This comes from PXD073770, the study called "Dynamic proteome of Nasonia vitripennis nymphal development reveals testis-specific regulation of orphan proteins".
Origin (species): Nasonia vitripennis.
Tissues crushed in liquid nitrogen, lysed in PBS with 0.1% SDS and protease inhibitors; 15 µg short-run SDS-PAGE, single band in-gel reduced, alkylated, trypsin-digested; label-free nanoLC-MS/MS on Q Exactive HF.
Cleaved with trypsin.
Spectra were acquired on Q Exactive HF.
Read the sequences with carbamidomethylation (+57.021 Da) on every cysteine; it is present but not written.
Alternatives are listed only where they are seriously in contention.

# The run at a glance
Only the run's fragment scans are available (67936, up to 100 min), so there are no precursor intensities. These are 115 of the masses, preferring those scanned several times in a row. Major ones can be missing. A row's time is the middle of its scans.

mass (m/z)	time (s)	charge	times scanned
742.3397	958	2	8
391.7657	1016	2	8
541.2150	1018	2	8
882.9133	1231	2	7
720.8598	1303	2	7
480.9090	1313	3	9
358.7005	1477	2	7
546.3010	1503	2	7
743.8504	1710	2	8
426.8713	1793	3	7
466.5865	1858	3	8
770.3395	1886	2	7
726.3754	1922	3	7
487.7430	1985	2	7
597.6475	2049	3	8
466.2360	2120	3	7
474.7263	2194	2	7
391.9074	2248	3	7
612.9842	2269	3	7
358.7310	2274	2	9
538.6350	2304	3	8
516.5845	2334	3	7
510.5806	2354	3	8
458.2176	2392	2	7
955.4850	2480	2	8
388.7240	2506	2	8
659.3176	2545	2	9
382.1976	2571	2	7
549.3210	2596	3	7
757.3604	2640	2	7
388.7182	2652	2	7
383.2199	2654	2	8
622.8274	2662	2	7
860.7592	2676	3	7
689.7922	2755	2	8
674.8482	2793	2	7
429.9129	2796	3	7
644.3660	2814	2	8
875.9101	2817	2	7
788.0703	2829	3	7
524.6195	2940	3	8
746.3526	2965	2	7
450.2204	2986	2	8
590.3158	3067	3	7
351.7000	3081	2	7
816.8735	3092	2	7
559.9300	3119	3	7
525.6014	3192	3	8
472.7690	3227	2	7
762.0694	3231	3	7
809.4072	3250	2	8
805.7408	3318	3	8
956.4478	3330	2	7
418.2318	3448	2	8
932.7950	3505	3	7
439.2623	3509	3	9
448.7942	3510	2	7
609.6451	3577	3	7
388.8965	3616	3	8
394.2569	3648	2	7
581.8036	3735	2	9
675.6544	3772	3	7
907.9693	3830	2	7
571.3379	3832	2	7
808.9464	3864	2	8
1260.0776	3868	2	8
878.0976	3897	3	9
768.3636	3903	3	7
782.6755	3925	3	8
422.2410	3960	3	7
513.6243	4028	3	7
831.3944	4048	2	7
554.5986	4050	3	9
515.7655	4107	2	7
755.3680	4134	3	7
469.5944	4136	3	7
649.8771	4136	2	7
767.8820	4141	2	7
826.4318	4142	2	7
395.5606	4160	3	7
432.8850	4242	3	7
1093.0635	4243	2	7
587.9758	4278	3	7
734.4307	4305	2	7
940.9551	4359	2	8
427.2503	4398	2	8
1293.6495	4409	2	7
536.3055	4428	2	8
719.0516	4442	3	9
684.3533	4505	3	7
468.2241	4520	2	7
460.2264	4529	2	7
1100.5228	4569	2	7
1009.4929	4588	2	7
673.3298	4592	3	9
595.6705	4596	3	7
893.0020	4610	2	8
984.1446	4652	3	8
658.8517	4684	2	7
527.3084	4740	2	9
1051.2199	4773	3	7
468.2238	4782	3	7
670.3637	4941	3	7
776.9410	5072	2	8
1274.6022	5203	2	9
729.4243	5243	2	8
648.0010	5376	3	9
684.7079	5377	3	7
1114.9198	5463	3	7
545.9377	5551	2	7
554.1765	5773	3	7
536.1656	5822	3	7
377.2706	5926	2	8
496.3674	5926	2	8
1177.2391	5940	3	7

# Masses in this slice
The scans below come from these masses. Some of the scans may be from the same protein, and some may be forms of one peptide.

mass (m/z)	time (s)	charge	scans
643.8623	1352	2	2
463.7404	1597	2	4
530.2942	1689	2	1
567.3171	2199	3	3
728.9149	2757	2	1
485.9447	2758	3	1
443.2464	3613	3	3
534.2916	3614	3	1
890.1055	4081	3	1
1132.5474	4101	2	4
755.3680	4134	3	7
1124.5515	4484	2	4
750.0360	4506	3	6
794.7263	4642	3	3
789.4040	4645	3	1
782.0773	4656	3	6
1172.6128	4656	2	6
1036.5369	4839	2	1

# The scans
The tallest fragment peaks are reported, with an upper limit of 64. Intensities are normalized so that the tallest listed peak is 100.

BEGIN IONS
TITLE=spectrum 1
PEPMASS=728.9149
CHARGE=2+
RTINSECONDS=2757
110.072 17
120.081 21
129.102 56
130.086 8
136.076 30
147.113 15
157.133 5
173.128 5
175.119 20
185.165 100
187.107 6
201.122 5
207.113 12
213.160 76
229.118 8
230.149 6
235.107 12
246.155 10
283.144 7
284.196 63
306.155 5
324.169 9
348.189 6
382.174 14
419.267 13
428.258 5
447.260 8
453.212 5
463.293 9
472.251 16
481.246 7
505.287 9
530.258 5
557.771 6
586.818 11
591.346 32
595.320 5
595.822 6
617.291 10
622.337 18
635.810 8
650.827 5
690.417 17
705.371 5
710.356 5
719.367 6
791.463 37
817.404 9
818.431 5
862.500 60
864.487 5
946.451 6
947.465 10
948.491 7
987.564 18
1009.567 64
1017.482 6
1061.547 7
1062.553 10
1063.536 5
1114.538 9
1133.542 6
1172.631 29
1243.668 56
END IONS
First choice: VIAYFATVGASTKK with an M+1 precursor 0.99
Annotation: {"147.11": "y1", "591.35": "y6", "690.42": "y7", "791.46": "y8", "862.50": "y9", "1009.57": "y10", "505.29": "y10^2", "1172.63": "y11", "586.82": "y11^2", "1243.67": "y12", "622.34": "y12^2", "213.16": "b2", "284.20": "b3", "447.26": "b4", "129.10": "y1-H2O", "130.09": "y1-NH3", "1062.55": "b11-H2O", "185.17": "a2", "419.27": "a4", "173.13": "internal-TV-CO", "201.12": "internal-TV", "207.11": "internal-AY-CO", "230.15": "internal-TK", "235.11": "internal-AY", "348.19": "internal-IAY", "382.17": "internal-AYF", "453.21": "internal-AYFA", "120.08": "imm F", "136.08": "imm Y"}

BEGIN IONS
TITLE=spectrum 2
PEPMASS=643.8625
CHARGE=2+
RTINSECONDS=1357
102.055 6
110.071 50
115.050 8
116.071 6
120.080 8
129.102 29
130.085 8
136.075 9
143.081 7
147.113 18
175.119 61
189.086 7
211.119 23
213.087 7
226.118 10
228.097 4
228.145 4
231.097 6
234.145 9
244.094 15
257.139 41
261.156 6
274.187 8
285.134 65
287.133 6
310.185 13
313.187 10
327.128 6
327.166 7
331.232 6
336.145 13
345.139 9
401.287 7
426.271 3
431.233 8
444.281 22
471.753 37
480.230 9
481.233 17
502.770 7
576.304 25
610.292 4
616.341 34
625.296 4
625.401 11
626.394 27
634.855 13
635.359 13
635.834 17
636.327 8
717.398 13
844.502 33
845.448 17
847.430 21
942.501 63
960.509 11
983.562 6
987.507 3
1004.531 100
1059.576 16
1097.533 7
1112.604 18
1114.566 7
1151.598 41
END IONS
First choice: ARVISQQSLER 0.99
Annotation: {"175.12": "y1", "847.43": "y7", "960.51": "y8", "1059.58": "y9", "228.15": "b2", "983.56": "b9", "1112.60": "b10", "287.13": "y2-NH3", "942.50": "y8-H2O", "471.75": "y8-H2O^2", "211.12": "b2-NH3", "310.19": "b3-NH3", "634.86": "precursor-H2O^2", "102.06": "imm E", "635.36": "precursor-H2O^2 isotope"}
Likely co-fragmented peptide: GGETPGATPGVSTR (2+, m/z 643.82): b2 115.05, b3 244.09, b4 345.14, y6 616.34, y9 845.45

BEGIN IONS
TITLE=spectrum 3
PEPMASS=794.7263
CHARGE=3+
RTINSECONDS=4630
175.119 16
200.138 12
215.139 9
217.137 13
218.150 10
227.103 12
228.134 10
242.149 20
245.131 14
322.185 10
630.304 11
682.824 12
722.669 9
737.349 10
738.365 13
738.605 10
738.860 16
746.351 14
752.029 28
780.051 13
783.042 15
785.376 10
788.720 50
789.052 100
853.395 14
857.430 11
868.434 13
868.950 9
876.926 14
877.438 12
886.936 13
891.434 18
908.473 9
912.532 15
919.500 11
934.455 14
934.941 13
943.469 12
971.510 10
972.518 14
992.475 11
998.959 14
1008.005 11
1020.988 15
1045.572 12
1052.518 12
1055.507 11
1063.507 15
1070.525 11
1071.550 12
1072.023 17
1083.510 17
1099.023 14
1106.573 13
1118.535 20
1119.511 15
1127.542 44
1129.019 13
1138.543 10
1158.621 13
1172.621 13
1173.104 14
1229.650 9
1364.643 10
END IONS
First choice: KGSLEDQVVQTNPVLEAFGNAK with a calcium ion in place of two protons (+37.947 Da); the site is not settled 0.40
Annotation: {"218.15": "y2", "1083.51": "y10", "876.93": "y16^2", "934.46": "y17^2", "998.96": "y18^2", "1055.51": "y19^2", "1099.02": "y20^2", "1127.54": "y21^2", "752.03": "y21^3", "630.30": "b6", "857.43": "b8", "1118.54": "b21^2", "200.14": "y2-H2O", "868.43": "y16-NH3^2", "788.72": "precursor-H2O^3", "789.05": "precursor-NH3^3"}

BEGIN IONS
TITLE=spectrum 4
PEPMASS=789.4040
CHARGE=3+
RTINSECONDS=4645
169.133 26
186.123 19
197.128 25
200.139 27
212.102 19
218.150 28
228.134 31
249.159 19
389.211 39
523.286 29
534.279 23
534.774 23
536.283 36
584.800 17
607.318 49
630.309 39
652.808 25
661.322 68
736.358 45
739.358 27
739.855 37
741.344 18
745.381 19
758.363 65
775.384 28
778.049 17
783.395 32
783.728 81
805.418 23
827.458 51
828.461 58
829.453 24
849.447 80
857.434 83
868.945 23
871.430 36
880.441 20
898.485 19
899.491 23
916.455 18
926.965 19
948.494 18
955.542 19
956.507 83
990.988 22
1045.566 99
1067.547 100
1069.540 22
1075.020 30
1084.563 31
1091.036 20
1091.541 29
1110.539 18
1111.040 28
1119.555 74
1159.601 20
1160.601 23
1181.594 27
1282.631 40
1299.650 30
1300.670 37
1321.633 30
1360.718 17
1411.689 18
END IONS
First choice: unidentified

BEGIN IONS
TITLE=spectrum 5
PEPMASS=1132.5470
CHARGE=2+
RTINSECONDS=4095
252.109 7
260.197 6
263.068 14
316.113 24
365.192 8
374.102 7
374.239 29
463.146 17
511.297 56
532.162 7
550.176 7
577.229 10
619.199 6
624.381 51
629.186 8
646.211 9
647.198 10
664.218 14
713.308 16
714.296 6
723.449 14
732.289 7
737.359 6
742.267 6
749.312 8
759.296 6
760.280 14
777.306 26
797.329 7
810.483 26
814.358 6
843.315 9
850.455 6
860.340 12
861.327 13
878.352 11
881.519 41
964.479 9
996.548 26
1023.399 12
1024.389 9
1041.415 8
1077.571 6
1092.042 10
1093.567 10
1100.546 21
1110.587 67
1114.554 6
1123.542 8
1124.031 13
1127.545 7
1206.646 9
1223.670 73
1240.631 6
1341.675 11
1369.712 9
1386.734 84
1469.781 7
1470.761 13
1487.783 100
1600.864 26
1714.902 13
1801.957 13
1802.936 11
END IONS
First choice: AEDM[+15.9949]SNLTYLNDASVLHNLK 0.99
Annotation: {"260.20": "y2", "374.24": "y3", "511.30": "y4", "624.38": "y5", "723.45": "y6", "810.48": "y7", "881.52": "y8", "996.55": "y9", "1110.59": "y10", "1223.67": "y11", "1386.73": "y12", "1487.78": "y13", "1600.86": "y14", "1714.90": "y15", "316.11": "b3", "463.15": "b4", "550.18": "b5", "664.22": "b6", "777.31": "b7", "878.35": "b8", "1041.42": "b9", "1093.57": "y10-NH3", "1206.65": "y11-NH3", "1369.71": "y12-NH3", "1469.78": "y13-H2O", "1470.76": "y13-NH3", "646.21": "b6-H2O", "647.20": "b6-NH3", "713.31": "b7-CH4SO", "759.30": "b7-H2O", "760.28": "b7-NH3", "814.36": "b8-CH4SO", "860.34": "b8-H2O", "861.33": "b8-NH3", "1023.40": "b9-H2O", "1024.39": "b9-NH3", "749.31": "a7", "1100.55": "precursor-CH4SO^2", "1123.54": "precursor-H2O^2", "1124.03": "precursor-NH3^2", "252.11": "internal-HN", "263.07": "internal-DM[+15.9949]", "365.19": "internal-LHN"}

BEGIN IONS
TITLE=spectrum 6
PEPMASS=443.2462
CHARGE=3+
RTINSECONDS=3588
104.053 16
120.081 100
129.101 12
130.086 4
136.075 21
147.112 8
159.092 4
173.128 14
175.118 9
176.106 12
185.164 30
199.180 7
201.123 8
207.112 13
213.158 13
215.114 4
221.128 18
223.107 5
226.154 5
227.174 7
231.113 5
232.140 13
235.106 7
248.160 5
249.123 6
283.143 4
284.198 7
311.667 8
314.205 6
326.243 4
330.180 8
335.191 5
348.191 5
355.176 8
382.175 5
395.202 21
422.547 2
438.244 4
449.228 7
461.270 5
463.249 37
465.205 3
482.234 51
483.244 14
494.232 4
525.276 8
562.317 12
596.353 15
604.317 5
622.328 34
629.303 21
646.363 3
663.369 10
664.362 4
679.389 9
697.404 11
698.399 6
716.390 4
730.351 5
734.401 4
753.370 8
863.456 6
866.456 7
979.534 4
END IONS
First choice: VIAYFATVGASTK 0.99
Annotation: {"147.11": "y1", "248.16": "y2", "335.19": "y3", "463.25": "y5", "562.32": "y6", "663.37": "y7", "734.40": "y8", "213.16": "b2", "284.20": "b3", "129.10": "y1-H2O", "130.09": "y1-NH3", "159.09": "y3-H2O^2", "716.39": "y8-H2O", "863.46": "y9-H2O", "185.16": "a2", "664.36": "precursor^2", "348.19": "internal-IAY", "382.18": "internal-AYF", "120.08": "imm F", "136.08": "imm Y"}
Likely co-fragmented peptide: KPWALTFSYGR (3+, m/z 442.57): y1 175.12, b2 226.15, y2 232.14, y3 395.20, y4 482.23, b5 596.35, y5 629.30, b6 697.40, y6 730.35

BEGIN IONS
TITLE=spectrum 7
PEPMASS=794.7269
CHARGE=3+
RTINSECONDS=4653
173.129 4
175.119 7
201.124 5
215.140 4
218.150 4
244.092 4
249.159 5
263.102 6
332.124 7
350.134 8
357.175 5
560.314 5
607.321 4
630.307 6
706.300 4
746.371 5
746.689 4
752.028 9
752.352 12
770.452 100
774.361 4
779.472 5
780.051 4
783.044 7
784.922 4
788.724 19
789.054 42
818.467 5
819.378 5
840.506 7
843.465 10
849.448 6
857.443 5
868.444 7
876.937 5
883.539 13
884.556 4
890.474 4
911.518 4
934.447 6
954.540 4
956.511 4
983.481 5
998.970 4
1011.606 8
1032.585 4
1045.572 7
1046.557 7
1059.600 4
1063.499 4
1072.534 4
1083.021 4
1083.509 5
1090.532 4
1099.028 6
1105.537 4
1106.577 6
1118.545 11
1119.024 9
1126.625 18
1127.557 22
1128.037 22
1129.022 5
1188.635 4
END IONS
First choice: KGSLEDQVVQTNPVLEAFGNAK plus a calcium ion in place of two protons (+37.947 Da), site not determined 0.90
Annotation: {"218.15": "y2", "607.32": "y6", "1083.51": "y10", "876.94": "y16^2", "934.45": "y17^2", "998.97": "y18^2", "1099.03": "y20^2", "1127.56": "y21^2", "752.03": "y21^3", "630.31": "b6", "857.44": "b8", "956.51": "b9", "1083.02": "b20^2", "1118.55": "b21^2", "201.12": "y2-NH3", "1090.53": "y20-NH3^2", "1119.02": "y21-NH3^2", "788.72": "precursor-H2O^3", "789.05": "precursor-NH3^3"}

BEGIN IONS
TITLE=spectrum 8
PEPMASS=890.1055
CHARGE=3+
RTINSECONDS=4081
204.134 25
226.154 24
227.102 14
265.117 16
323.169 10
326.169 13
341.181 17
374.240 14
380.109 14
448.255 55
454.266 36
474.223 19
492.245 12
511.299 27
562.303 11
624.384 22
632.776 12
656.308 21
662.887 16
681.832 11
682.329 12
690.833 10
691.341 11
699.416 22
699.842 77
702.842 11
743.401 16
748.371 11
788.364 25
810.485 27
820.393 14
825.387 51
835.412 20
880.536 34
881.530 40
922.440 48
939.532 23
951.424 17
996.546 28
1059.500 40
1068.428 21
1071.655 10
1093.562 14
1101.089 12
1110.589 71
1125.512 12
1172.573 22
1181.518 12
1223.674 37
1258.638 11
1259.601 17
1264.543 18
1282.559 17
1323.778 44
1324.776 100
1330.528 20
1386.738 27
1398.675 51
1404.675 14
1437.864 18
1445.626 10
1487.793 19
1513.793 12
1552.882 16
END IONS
Compared with scan 5, the neutral mass is about 404.22 Da heavier. Recurring here: that scan's y4, y5, y7, y9, y10, y11, y12 and y13. Shifted by that mass: scan 5's b6 to 1068.43 (b9 here), b7 to 1181.52 (b10 here), b8 to 1282.56 (b11 here), b9 to 1445.63 (b12 here).
First choice: YEKAEDMSNLTYLNDASVLHNLK 0.99
Annotation: {"374.24": "y3", "511.30": "y4", "624.38": "y5", "810.49": "y7", "996.55": "y9", "1110.59": "y10", "1223.67": "y11", "1386.74": "y12", "1487.79": "y13", "492.25": "b4", "1068.43": "b9", "1181.52": "b10", "1282.56": "b11", "1445.63": "b12", "1093.56": "y10-NH3", "1264.54": "b11-H2O", "632.78": "b11-H2O^2", "265.12": "a2"}

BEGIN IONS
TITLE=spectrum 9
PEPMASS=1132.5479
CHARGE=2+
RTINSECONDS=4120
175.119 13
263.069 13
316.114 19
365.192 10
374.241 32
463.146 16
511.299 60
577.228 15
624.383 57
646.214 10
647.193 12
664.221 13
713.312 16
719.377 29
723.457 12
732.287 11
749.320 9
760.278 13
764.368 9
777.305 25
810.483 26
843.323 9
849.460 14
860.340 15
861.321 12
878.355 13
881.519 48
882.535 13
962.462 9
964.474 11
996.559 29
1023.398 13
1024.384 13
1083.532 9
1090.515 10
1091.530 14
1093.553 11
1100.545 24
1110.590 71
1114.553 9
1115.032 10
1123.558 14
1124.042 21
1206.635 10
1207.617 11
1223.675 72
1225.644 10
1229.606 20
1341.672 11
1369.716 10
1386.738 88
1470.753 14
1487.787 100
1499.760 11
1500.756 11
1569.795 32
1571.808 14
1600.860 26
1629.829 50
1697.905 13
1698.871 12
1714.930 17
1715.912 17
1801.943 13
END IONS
Same precursor as scan 5 and at about the same time. Recurring here: that scan's y6, y7, y8, y10, y11, y12, y13 and y14.
First choice: AEDM[+15.9949]SNLTYLNDASVLHNLK 0.99
Annotation: {"374.24": "y3", "511.30": "y4", "624.38": "y5", "723.46": "y6", "810.48": "y7", "881.52": "y8", "1110.59": "y10", "1223.68": "y11", "1386.74": "y12", "1487.79": "y13", "1600.86": "y14", "1801.94": "y16", "316.11": "b3", "463.15": "b4", "664.22": "b6", "777.31": "b7", "878.36": "b8", "1369.72": "y12-NH3", "1470.75": "y13-NH3", "646.21": "b6-H2O", "647.19": "b6-NH3", "713.31": "b7-CH4SO", "760.28": "b7-NH3", "860.34": "b8-H2O", "1024.38": "b9-NH3", "1100.55": "precursor-CH4SO^2", "1124.04": "precursor-NH3^2", "263.07": "internal-DM[+15.9949]", "365.19": "internal-LHN"}

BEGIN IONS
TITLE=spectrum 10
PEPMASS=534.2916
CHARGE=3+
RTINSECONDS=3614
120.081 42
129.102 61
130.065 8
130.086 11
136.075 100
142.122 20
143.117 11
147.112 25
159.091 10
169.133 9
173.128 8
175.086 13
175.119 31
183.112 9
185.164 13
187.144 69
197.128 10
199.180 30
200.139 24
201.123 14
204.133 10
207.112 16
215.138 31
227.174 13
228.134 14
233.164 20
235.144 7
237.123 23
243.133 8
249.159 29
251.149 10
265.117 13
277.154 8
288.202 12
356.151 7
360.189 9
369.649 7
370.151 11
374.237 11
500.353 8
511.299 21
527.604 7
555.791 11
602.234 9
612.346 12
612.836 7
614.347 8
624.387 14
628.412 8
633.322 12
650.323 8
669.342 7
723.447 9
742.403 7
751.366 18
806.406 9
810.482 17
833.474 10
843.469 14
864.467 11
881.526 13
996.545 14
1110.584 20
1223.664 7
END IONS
Against scan 8, this peptide measures about 1067.44 Da lighter. Shared peaks include that scan's y3, y4, y5, y7, y9, y10 and y11.
First choice: LTYLNDASVLHNLK 0.99
Annotation: {"147.11": "y1", "374.24": "y3", "511.30": "y4", "624.39": "y5", "723.45": "y6", "810.48": "y7", "881.53": "y8", "996.55": "y9", "1110.58": "y10", "555.79": "y10^2", "1223.66": "y11", "612.35": "y11^2", "215.14": "b2", "129.10": "y1-H2O", "130.09": "y1-NH3", "197.13": "b2-H2O", "360.19": "b3-H2O", "187.14": "a2", "136.08": "imm Y"}

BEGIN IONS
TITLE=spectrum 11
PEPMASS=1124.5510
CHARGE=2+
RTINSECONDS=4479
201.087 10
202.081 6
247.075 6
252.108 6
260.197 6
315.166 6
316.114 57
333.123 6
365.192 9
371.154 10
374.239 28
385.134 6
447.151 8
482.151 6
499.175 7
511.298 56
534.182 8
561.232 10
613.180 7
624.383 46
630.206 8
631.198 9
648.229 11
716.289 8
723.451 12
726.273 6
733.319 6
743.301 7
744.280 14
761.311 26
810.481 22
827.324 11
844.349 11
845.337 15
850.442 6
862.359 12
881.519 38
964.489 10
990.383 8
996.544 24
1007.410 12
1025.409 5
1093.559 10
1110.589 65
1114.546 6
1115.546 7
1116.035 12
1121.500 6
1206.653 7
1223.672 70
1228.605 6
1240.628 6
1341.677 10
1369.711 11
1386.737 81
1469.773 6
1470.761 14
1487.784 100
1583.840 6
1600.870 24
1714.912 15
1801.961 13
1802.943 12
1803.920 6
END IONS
Against scan 5, this peptide measures about 15.99 Da lighter. The peaks in common include scan 5's y8, y9, y10, y11, y12, y13, y14 and y15. Moved by the same mass: that scan's b4 to 447.15, b5 to 534.18, b6 to 648.23, b7 to 761.31, b8 to 862.36.
First choice: AEDMSNLTYLNDASVLHNLK 0.99
Annotation: {"260.20": "y2", "374.24": "y3", "511.30": "y4", "624.38": "y5", "723.45": "y6", "810.48": "y7", "881.52": "y8", "996.54": "y9", "1110.59": "y10", "1223.67": "y11", "1386.74": "y12", "1487.78": "y13", "1600.87": "y14", "1714.91": "y15", "201.09": "b2", "316.11": "b3", "447.15": "b4", "534.18": "b5", "648.23": "b6", "761.31": "b7", "862.36": "b8", "1093.56": "y10-NH3", "1206.65": "y11-NH3", "1369.71": "y12-NH3", "1469.77": "y13-H2O", "1470.76": "y13-NH3", "1583.84": "y14-NH3", "631.20": "b6-NH3", "743.30": "b7-H2O", "744.28": "b7-NH3", "844.35": "b8-H2O", "845.34": "b8-NH3", "1007.41": "b9-H2O", "733.32": "a7", "1115.55": "precursor-H2O^2", "1116.04": "precursor-NH3^2", "202.08": "internal-SN", "247.08": "internal-DM", "252.11": "internal-HN", "315.17": "internal-SNL", "333.12": "internal-MSN", "365.19": "internal-LHN"}

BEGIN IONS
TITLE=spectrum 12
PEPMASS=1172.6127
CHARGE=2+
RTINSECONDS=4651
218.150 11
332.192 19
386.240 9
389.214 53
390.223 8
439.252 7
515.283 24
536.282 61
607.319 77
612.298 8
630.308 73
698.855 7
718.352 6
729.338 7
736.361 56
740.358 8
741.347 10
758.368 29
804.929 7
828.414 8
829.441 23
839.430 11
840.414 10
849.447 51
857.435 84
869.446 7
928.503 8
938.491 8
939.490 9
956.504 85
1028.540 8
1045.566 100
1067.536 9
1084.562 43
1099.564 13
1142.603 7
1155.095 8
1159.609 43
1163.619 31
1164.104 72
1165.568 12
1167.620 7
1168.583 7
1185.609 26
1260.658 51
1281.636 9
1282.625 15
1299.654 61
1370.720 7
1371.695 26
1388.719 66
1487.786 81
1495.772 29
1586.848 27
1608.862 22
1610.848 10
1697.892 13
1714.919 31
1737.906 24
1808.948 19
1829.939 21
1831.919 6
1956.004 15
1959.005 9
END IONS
Relative to scan 7, this peptide measures about 37.95 Da lighter. Shared peaks include scan 7's b6, b8, b9, y2 and y6. Shifted by that mass, divided by the ion's charge: that scan's b21^2 to 1099.56, y10 to 1045.57.
First choice: KGSLEDQVVQTNPVLEAFGNAK 0.99
Annotation: {"218.15": "y2", "332.19": "y3", "389.21": "y4", "536.28": "y5", "607.32": "y6", "736.36": "y7", "849.45": "y8", "1045.57": "y10", "1159.61": "y11", "1260.66": "y12", "1388.72": "y13", "1487.79": "y14", "1586.85": "y15", "1714.92": "y16", "1829.94": "y17", "386.24": "b4", "515.28": "b5", "630.31": "b6", "758.37": "b7", "857.44": "b8", "956.50": "b9", "1084.56": "b10", "1185.61": "b11", "1299.65": "b12", "698.86": "b13^2", "1495.77": "b14", "1608.86": "b15", "804.93": "b15^2", "1737.91": "b16", "869.45": "b16^2", "1808.95": "b17", "1956.00": "b18", "1099.56": "b21^2", "718.35": "y7-H2O", "1028.54": "y10-NH3", "1371.70": "y13-NH3", "1697.89": "y16-NH3", "612.30": "b6-H2O", "740.36": "b7-H2O", "741.35": "b7-NH3", "839.43": "b8-H2O", "840.41": "b8-NH3", "938.49": "b9-H2O", "1067.54": "b10-NH3", "1168.58": "b11-NH3", "1281.64": "b12-H2O", "1282.63": "b12-NH3", "829.44": "a8", "928.50": "a9", "1164.10": "precursor-NH3^2", "439.25": "internal-PVLE", "939.49": "b9-H2O isotope"}

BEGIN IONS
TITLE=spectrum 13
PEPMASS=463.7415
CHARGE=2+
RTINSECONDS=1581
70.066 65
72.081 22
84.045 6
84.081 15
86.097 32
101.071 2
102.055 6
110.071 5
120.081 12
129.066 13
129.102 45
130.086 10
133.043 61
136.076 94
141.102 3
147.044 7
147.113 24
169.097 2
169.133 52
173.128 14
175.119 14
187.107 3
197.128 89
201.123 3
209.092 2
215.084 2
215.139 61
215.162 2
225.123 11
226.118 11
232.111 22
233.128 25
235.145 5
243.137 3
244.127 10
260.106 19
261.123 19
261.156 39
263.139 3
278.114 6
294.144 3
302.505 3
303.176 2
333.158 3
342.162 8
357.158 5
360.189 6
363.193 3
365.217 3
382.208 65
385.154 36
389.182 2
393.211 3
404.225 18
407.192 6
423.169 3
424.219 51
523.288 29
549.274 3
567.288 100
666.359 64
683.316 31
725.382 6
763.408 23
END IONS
First choice: YPVYTQR 0.99
Annotation: {"175.12": "y1", "303.18": "y2", "404.23": "y3", "567.29": "y4", "666.36": "y5", "763.41": "y6", "382.21": "y6^2", "261.12": "b2", "360.19": "b3", "549.27": "y4-H2O", "233.13": "a2", "70.07": "imm P", "72.08": "imm V", "84.05": "imm Q-NH3", "101.07": "imm Q", "136.08": "imm Y"}

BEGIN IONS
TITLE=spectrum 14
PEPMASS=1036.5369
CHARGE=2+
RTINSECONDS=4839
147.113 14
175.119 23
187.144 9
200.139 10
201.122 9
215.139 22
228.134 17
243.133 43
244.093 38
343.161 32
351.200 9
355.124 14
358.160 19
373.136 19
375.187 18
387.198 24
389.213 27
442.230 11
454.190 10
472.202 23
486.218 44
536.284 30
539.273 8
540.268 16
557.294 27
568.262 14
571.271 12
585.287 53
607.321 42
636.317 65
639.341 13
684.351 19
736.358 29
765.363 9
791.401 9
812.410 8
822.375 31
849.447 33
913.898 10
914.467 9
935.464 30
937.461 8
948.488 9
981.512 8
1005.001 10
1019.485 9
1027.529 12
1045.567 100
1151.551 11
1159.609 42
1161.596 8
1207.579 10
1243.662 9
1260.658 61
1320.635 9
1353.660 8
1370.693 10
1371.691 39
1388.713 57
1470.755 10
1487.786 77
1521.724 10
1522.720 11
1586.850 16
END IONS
Compared with scan 12, the neutral mass is about 272.15 Da lighter. The peaks in common include that scan's y7, y8, y10, y11, y12, y13, y14 and y15. Moved by the same mass: scan 12's b5 to 243.13 (b2 here), b6 to 358.16 (b3 here), b7 to 486.22 (b4 here), b8 to 585.29 (b5 here), b9 to 684.35 (b6 here).
First choice: LEDQVVQTNPVLEAFGNAK 0.99
Annotation: {"147.11": "y1", "389.21": "y4", "536.28": "y5", "607.32": "y6", "736.36": "y7", "849.45": "y8", "1045.57": "y10", "1159.61": "y11", "1260.66": "y12", "1388.71": "y13", "1487.79": "y14", "1586.85": "y15", "243.13": "b2", "358.16": "b3", "486.22": "b4", "585.29": "b5", "684.35": "b6", "812.41": "b7", "200.14": "y2-H2O", "201.12": "y2-NH3", "1370.69": "y13-H2O", "1371.69": "y13-NH3", "1470.76": "y14-NH3", "568.26": "b5-NH3", "215.14": "a2", "557.29": "a5", "1027.53": "precursor-H2O^2", "228.13": "internal-QV", "244.09": "internal-DQ", "343.16": "internal-DQV", "355.12": "internal-EDQ-H2O", "373.14": "internal-EDQ", "442.23": "internal-DQVV", "472.20": "internal-EDQV"}

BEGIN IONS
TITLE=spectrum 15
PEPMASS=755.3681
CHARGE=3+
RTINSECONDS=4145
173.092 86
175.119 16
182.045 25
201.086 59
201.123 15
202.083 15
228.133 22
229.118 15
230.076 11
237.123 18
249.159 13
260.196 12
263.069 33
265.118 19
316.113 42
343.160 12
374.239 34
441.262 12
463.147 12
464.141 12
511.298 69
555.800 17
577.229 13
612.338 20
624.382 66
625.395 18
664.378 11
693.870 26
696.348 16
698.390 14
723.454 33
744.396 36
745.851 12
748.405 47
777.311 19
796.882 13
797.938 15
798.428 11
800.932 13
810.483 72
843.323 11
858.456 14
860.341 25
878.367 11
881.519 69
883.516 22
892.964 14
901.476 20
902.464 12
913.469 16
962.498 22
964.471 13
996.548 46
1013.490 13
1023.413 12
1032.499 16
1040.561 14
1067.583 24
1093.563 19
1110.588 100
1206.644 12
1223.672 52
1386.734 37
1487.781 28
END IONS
Same neutral mass as scan 9, at another charge and at about the same time. Shared peaks include that scan's y5, y6, y7, y8, y10, y11, y12 and y13.
First choice: AEDM[+15.9949]SNLTYLNDASVLHNLK 0.99
Annotation: {"260.20": "y2", "374.24": "y3", "511.30": "y4", "624.38": "y5", "723.45": "y6", "810.48": "y7", "881.52": "y8", "441.26": "y8^2", "996.55": "y9", "1110.59": "y10", "555.80": "y10^2", "1223.67": "y11", "612.34": "y11^2", "1386.73": "y12", "693.87": "y12^2", "1487.78": "y13", "744.40": "y13^2", "800.93": "y14^2", "901.48": "y16^2", "1032.50": "y18^2", "201.09": "b2", "316.11": "b3", "463.15": "b4", "777.31": "b7", "1093.56": "y10-NH3", "1206.64": "y11-NH3", "892.96": "y16-NH3^2", "860.34": "b8-H2O", "1023.41": "b9-H2O", "173.09": "a2", "202.08": "internal-SN", "228.13": "internal-NL", "230.08": "internal-ND", "237.12": "internal-TY-CO", "263.07": "internal-DM[+15.9949]", "265.12": "internal-TY", "343.16": "internal-LND", "464.14": "internal-DM[+15.9949]SN"}

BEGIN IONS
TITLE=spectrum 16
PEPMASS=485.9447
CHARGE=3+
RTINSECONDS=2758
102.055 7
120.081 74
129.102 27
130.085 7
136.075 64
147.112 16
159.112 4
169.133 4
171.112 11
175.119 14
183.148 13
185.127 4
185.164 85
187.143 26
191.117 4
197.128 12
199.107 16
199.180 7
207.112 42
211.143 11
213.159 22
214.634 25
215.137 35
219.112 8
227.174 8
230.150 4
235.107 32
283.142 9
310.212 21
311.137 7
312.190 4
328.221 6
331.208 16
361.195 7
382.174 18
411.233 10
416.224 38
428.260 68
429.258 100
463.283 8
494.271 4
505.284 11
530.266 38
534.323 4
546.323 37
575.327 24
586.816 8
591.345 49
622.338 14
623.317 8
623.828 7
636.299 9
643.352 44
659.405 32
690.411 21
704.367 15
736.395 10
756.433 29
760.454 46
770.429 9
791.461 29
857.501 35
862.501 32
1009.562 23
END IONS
Compared with scan 6, the neutral mass is about 128.10 Da heavier. Shared peaks include that scan's b2 and y1. Moved by the same mass: that scan's y3 to 463.28 (y4 here), y5 to 591.35 (y6 here), y6 to 690.41 (y7 here), y7 to 791.46 (y8 here), y8 to 862.50 (y9 here).
First choice: VIAYFATVGASTKK 0.99
Annotation: {"147.11": "y1", "463.28": "y4", "534.32": "y5", "591.35": "y6", "690.41": "y7", "791.46": "y8", "862.50": "y9", "1009.56": "y10", "505.28": "y10^2", "586.82": "y11^2", "622.34": "y12^2", "213.16": "b2", "129.10": "y1-H2O", "130.09": "y1-NH3", "185.16": "a2", "382.17": "internal-AYF", "120.08": "imm F", "136.08": "imm Y"}
Likely co-fragmented peptide: IPTIGTQLK (2+, m/z 485.80): b2 211.14, b3 312.19, y5 546.32, y6 659.41, y7 760.45, y8 857.50

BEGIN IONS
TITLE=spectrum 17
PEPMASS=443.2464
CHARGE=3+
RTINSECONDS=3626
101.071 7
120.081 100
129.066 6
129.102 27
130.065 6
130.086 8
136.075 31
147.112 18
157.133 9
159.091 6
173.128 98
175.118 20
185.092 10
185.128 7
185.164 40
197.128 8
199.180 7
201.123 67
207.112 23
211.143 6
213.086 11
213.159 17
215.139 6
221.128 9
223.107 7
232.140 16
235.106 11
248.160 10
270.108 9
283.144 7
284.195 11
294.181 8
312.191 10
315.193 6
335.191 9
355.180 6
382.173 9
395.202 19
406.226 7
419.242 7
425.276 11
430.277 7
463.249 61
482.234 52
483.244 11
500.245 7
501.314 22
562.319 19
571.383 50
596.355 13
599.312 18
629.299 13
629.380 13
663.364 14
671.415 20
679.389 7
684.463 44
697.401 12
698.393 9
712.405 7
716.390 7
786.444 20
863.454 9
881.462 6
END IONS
Same precursor as scan 6. Recurring here: that scan's b2, b3, y1, y2, y3, y5, y6 and y7.
First choice: VIAYFATVGASTK 0.99
Annotation: {"147.11": "y1", "248.16": "y2", "335.19": "y3", "406.23": "y4", "463.25": "y5", "562.32": "y6", "663.36": "y7", "881.46": "y9", "213.16": "b2", "284.20": "b3", "129.10": "y1-H2O", "130.09": "y1-NH3", "716.39": "y8-H2O", "863.45": "y9-H2O", "185.16": "a2", "382.17": "internal-AYF", "120.08": "imm F", "136.08": "imm Y"}
Likely co-fragmented peptide: KPWALTFSYGR (3+, m/z 442.57): y1 175.12, y2 232.14, y3 395.20, y4 482.23, b5 596.36, y5 629.30, b6 697.40

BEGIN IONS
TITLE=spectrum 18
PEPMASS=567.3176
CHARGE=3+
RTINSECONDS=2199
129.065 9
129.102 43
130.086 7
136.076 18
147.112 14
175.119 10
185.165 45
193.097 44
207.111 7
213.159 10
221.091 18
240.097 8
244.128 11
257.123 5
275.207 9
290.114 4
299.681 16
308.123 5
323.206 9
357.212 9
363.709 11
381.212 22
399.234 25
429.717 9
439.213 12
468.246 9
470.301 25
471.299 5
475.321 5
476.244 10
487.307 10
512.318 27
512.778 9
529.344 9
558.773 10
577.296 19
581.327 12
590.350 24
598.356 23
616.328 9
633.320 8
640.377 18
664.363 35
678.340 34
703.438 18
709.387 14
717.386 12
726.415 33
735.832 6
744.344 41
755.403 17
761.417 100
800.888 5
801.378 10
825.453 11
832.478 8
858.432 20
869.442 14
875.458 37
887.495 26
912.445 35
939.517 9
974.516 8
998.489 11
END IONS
First choice: KDLLQQVNPPKYEK 0.99
Annotation: {"147.11": "y1", "439.21": "y3", "664.36": "y5", "761.42": "y6", "381.21": "y6^2", "875.46": "y7", "974.52": "y8", "244.13": "b2", "357.21": "b3", "470.30": "b4", "598.36": "b5", "299.68": "b5^2", "726.42": "b6", "363.71": "b6^2", "939.52": "b8", "129.10": "y1-H2O", "130.09": "y1-NH3", "858.43": "y7-NH3", "429.72": "y7-NH3^2", "581.33": "b5-NH3", "709.39": "b6-NH3", "323.21": "internal-PPK", "136.08": "imm Y"}

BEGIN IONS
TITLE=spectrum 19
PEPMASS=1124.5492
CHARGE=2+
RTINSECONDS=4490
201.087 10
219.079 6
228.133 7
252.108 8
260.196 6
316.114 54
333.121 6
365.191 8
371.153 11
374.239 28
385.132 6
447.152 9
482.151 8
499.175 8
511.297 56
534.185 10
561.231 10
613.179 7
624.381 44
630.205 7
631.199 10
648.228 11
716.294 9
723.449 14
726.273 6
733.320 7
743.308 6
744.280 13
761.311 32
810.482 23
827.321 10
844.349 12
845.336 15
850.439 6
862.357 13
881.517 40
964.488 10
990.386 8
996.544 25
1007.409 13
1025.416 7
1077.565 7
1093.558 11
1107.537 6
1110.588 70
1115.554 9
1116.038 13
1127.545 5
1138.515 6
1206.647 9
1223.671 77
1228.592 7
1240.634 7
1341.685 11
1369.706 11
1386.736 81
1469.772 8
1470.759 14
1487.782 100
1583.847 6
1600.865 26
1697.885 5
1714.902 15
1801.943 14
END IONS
Same precursor as scan 11 and at about the same time. Recurring here: that scan's y8, y9, y10, y11, y12, y13, y14 and y15.
First choice: AEDMSNLTYLNDASVLHNLK 0.99
Annotation: {"260.20": "y2", "374.24": "y3", "511.30": "y4", "624.38": "y5", "723.45": "y6", "810.48": "y7", "881.52": "y8", "996.54": "y9", "1110.59": "y10", "1223.67": "y11", "1386.74": "y12", "1487.78": "y13", "1600.87": "y14", "1714.90": "y15", "1801.94": "y16", "201.09": "b2", "316.11": "b3", "447.15": "b4", "534.19": "b5", "648.23": "b6", "761.31": "b7", "862.36": "b8", "1025.42": "b9", "1138.52": "b10", "1093.56": "y10-NH3", "1206.65": "y11-NH3", "1369.71": "y12-NH3", "1469.77": "y13-H2O", "1470.76": "y13-NH3", "1583.85": "y14-NH3", "1697.89": "y15-NH3", "631.20": "b6-NH3", "743.31": "b7-H2O", "744.28": "b7-NH3", "844.35": "b8-H2O", "845.34": "b8-NH3", "1007.41": "b9-H2O", "733.32": "a7", "1116.04": "precursor-NH3^2", "219.08": "internal-MS", "228.13": "internal-NL", "252.11": "internal-HN", "333.12": "internal-MSN", "365.19": "internal-LHN"}

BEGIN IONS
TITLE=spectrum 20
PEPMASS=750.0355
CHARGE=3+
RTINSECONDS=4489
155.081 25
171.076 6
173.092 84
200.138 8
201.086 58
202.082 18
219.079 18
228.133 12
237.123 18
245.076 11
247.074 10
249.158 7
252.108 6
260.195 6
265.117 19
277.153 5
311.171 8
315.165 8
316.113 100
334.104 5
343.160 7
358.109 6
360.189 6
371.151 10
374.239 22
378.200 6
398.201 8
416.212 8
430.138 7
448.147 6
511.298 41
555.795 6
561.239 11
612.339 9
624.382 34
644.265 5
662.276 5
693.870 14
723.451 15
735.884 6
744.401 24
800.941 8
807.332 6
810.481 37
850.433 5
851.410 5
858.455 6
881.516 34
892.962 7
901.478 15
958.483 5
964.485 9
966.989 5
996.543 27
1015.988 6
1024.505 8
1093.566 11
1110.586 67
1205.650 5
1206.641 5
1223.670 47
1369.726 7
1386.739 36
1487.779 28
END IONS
Same neutral mass as scan 19, in a different charge state and at about the same time. Shared peaks include scan 19's y6, y7, y8, y9, y10, y11, y12 and y13.
First choice: AEDMSNLTYLNDASVLHNLK 0.99
Annotation: {"260.20": "y2", "374.24": "y3", "511.30": "y4", "624.38": "y5", "723.45": "y6", "810.48": "y7", "881.52": "y8", "996.54": "y9", "1110.59": "y10", "555.80": "y10^2", "1223.67": "y11", "612.34": "y11^2", "1386.74": "y12", "693.87": "y12^2", "1487.78": "y13", "744.40": "y13^2", "800.94": "y14^2", "901.48": "y16^2", "966.99": "y17^2", "1024.51": "y18^2", "201.09": "b2", "316.11": "b3", "1093.57": "y10-NH3", "1205.65": "y11-H2O", "1206.64": "y11-NH3", "735.88": "y13-NH3^2", "892.96": "y16-NH3^2", "958.48": "y17-NH3^2", "1015.99": "y18-NH3^2", "173.09": "a2", "200.14": "internal-NL-CO", "202.08": "internal-SN", "219.08": "internal-MS", "228.13": "internal-NL", "237.12": "internal-TY-CO", "245.08": "internal-ED", "247.07": "internal-DM", "249.16": "internal-YL-CO", "252.11": "internal-HN", "265.12": "internal-TY", "277.15": "internal-YL", "315.17": "internal-SNL", "334.10": "internal-DMS", "343.16": "internal-LND", "360.19": "internal-LTY-H2O", "378.20": "internal-LTY", "416.21": "internal-SNLT", "448.15": "internal-DMSN"}

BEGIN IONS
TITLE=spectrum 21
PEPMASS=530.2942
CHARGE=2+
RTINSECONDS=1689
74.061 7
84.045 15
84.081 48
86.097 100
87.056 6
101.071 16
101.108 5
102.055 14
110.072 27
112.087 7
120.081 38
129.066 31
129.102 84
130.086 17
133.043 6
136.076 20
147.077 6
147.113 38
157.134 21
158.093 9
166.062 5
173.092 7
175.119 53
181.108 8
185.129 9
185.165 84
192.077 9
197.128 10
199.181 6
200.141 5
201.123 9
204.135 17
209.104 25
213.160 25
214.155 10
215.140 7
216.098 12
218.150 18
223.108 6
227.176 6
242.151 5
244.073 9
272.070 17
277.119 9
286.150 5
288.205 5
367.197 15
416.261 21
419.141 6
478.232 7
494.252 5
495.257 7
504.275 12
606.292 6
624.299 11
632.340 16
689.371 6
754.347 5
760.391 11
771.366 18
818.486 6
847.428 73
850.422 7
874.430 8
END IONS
First choice: VISQQSLER 0.99
Annotation: {"175.12": "y1", "504.28": "y4", "632.34": "y5", "760.39": "y6", "847.43": "y7", "213.16": "b2", "158.09": "y1-NH3", "286.15": "y2-H2O", "185.17": "a2", "84.05": "imm E-H2O", "86.10": "imm L/I", "101.07": "imm Q", "102.06": "imm E", "112.09": "imm R-NH3"}

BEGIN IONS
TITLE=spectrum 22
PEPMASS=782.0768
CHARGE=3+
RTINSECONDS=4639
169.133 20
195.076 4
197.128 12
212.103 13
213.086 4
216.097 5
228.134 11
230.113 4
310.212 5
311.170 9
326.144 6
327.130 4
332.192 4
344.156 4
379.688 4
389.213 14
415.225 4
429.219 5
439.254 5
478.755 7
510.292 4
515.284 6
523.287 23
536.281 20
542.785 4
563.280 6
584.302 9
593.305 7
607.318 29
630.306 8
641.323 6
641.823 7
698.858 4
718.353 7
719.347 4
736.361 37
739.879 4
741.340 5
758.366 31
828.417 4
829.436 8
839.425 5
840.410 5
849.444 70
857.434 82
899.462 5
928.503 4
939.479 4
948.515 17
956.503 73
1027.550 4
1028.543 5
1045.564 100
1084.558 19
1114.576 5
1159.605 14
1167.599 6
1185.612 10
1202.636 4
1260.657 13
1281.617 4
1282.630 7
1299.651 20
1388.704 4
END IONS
The same neutral mass as scan 12, at another charge and at about the same time. Recurring here: that scan's y5, y6, y7, y8, y10, y11, y12 and y13.
First choice: KGSLEDQVVQTNPVLEAFGNAK 0.99
Annotation: {"332.19": "y3", "389.21": "y4", "536.28": "y5", "607.32": "y6", "736.36": "y7", "849.44": "y8", "948.52": "y9", "1045.56": "y10", "523.29": "y10^2", "1159.61": "y11", "1260.66": "y12", "1388.70": "y13", "515.28": "b5", "630.31": "b6", "758.37": "b7", "379.69": "b7^2", "857.43": "b8", "429.22": "b8^2", "956.50": "b9", "478.76": "b9^2", "1084.56": "b10", "542.79": "b10^2", "1185.61": "b11", "593.31": "b11^2", "1299.65": "b12", "698.86": "b13^2", "718.35": "y7-H2O", "1027.55": "y10-H2O", "1028.54": "y10-NH3", "741.34": "b7-NH3", "839.43": "b8-H2O", "840.41": "b8-NH3", "939.48": "b9-NH3", "1167.60": "b11-H2O", "584.30": "b11-H2O^2", "1282.63": "b12-NH3", "641.32": "b12-H2O^2", "641.82": "b12-NH3^2", "739.88": "b14-NH3^2", "829.44": "a8", "928.50": "a9", "169.13": "internal-PV-CO", "197.13": "internal-PV", "212.10": "internal-NP", "216.10": "internal-TN", "228.13": "internal-QV", "230.11": "internal-QT", "310.21": "internal-PVL", "311.17": "internal-NPV", "326.14": "internal-QTN-H2O", "344.16": "internal-QTN", "439.25": "internal-PVLE", "510.29": "internal-PVLEA"}

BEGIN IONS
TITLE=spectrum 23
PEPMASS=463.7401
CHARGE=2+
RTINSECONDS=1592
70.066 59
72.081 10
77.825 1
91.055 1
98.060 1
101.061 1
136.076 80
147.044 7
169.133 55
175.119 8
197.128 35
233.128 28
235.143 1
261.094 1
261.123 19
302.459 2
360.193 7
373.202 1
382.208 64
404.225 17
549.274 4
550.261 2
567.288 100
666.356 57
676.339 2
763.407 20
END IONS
Same precursor as scan 13 and at about the same time. The peaks in common include that scan's b2, b3, y1, y3, y4, y5, y6 and y6^2.
First choice: YPVYTQR 0.99
Annotation: {"175.12": "y1", "404.23": "y3", "567.29": "y4", "666.36": "y5", "763.41": "y6", "382.21": "y6^2", "261.12": "b2", "360.19": "b3", "549.27": "y4-H2O", "550.26": "y4-NH3", "373.20": "y6-H2O^2", "233.13": "a2", "169.13": "internal-PV-CO", "197.13": "internal-PV", "70.07": "imm P", "72.08": "imm V", "136.08": "imm Y"}

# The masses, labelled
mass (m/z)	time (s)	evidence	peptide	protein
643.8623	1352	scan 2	ARVISQQSLER	Myosin heavy chain, muscle (A0A7M7QTN5)
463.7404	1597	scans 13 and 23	YPVYTQR	Myosin heavy chain, muscle (A0A7M7QTN5)
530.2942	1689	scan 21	VISQQSLER	Myosin heavy chain, muscle (A0A7M7QTN5)
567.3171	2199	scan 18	KDLLQQVNPPKYEK	Myosin heavy chain, muscle (A0A7M7QTN5)
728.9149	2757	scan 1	VIAYFATVGASTKK with an M+1 precursor	Myosin heavy chain, muscle (A0A7M7QTN5)
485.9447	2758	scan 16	VIAYFATVGASTKK	Myosin heavy chain, muscle (A0A7M7QTN5)
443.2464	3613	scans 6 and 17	VIAYFATVGASTK	Myosin heavy chain, muscle (A0A7M7QTN5)
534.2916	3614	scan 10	LTYLNDASVLHNLK	Myosin heavy chain, muscle (A0A7M7QTN5)
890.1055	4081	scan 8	YEKAEDMSNLTYLNDASVLHNLK	Myosin heavy chain, muscle (A0A7M7QTN5)
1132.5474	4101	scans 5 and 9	AEDM[+15.9949]SNLTYLNDASVLHNLK	Myosin heavy chain, muscle (A0A7M7QTN5)
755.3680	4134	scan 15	AEDM[+15.9949]SNLTYLNDASVLHNLK	Myosin heavy chain, muscle (A0A7M7QTN5)
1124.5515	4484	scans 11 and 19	AEDMSNLTYLNDASVLHNLK	Myosin heavy chain, muscle (A0A7M7QTN5)
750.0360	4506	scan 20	AEDMSNLTYLNDASVLHNLK	Myosin heavy chain, muscle (A0A7M7QTN5)
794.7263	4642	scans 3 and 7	KGSLEDQVVQTNPVLEAFGNAK, carrying a calcium ion in place of two protons (+37.947 Da) at an undetermined site	Myosin heavy chain, muscle (A0A7M7QTN5)
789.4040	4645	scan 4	not assigned	-
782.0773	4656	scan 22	KGSLEDQVVQTNPVLEAFGNAK	Myosin heavy chain, muscle (A0A7M7QTN5)
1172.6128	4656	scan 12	KGSLEDQVVQTNPVLEAFGNAK	Myosin heavy chain, muscle (A0A7M7QTN5)
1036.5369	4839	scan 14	LEDQVVQTNPVLEAFGNAK	Myosin heavy chain, muscle (A0A7M7QTN5)

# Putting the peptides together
- Scans 1, 2, 5, 6, 7, 8, 9, 10, 11, 12, 13, 14, 15, 16, 17, 18, 19, 20, 21, 22 and 23: 11 peptides of Myosin heavy chain, muscle (A0A7M7QTN5). These scans cover residues 74-107, 132-138, 192-205, 213-234 and 271-281 of its 1965 residues. Scan 3 may belong here too.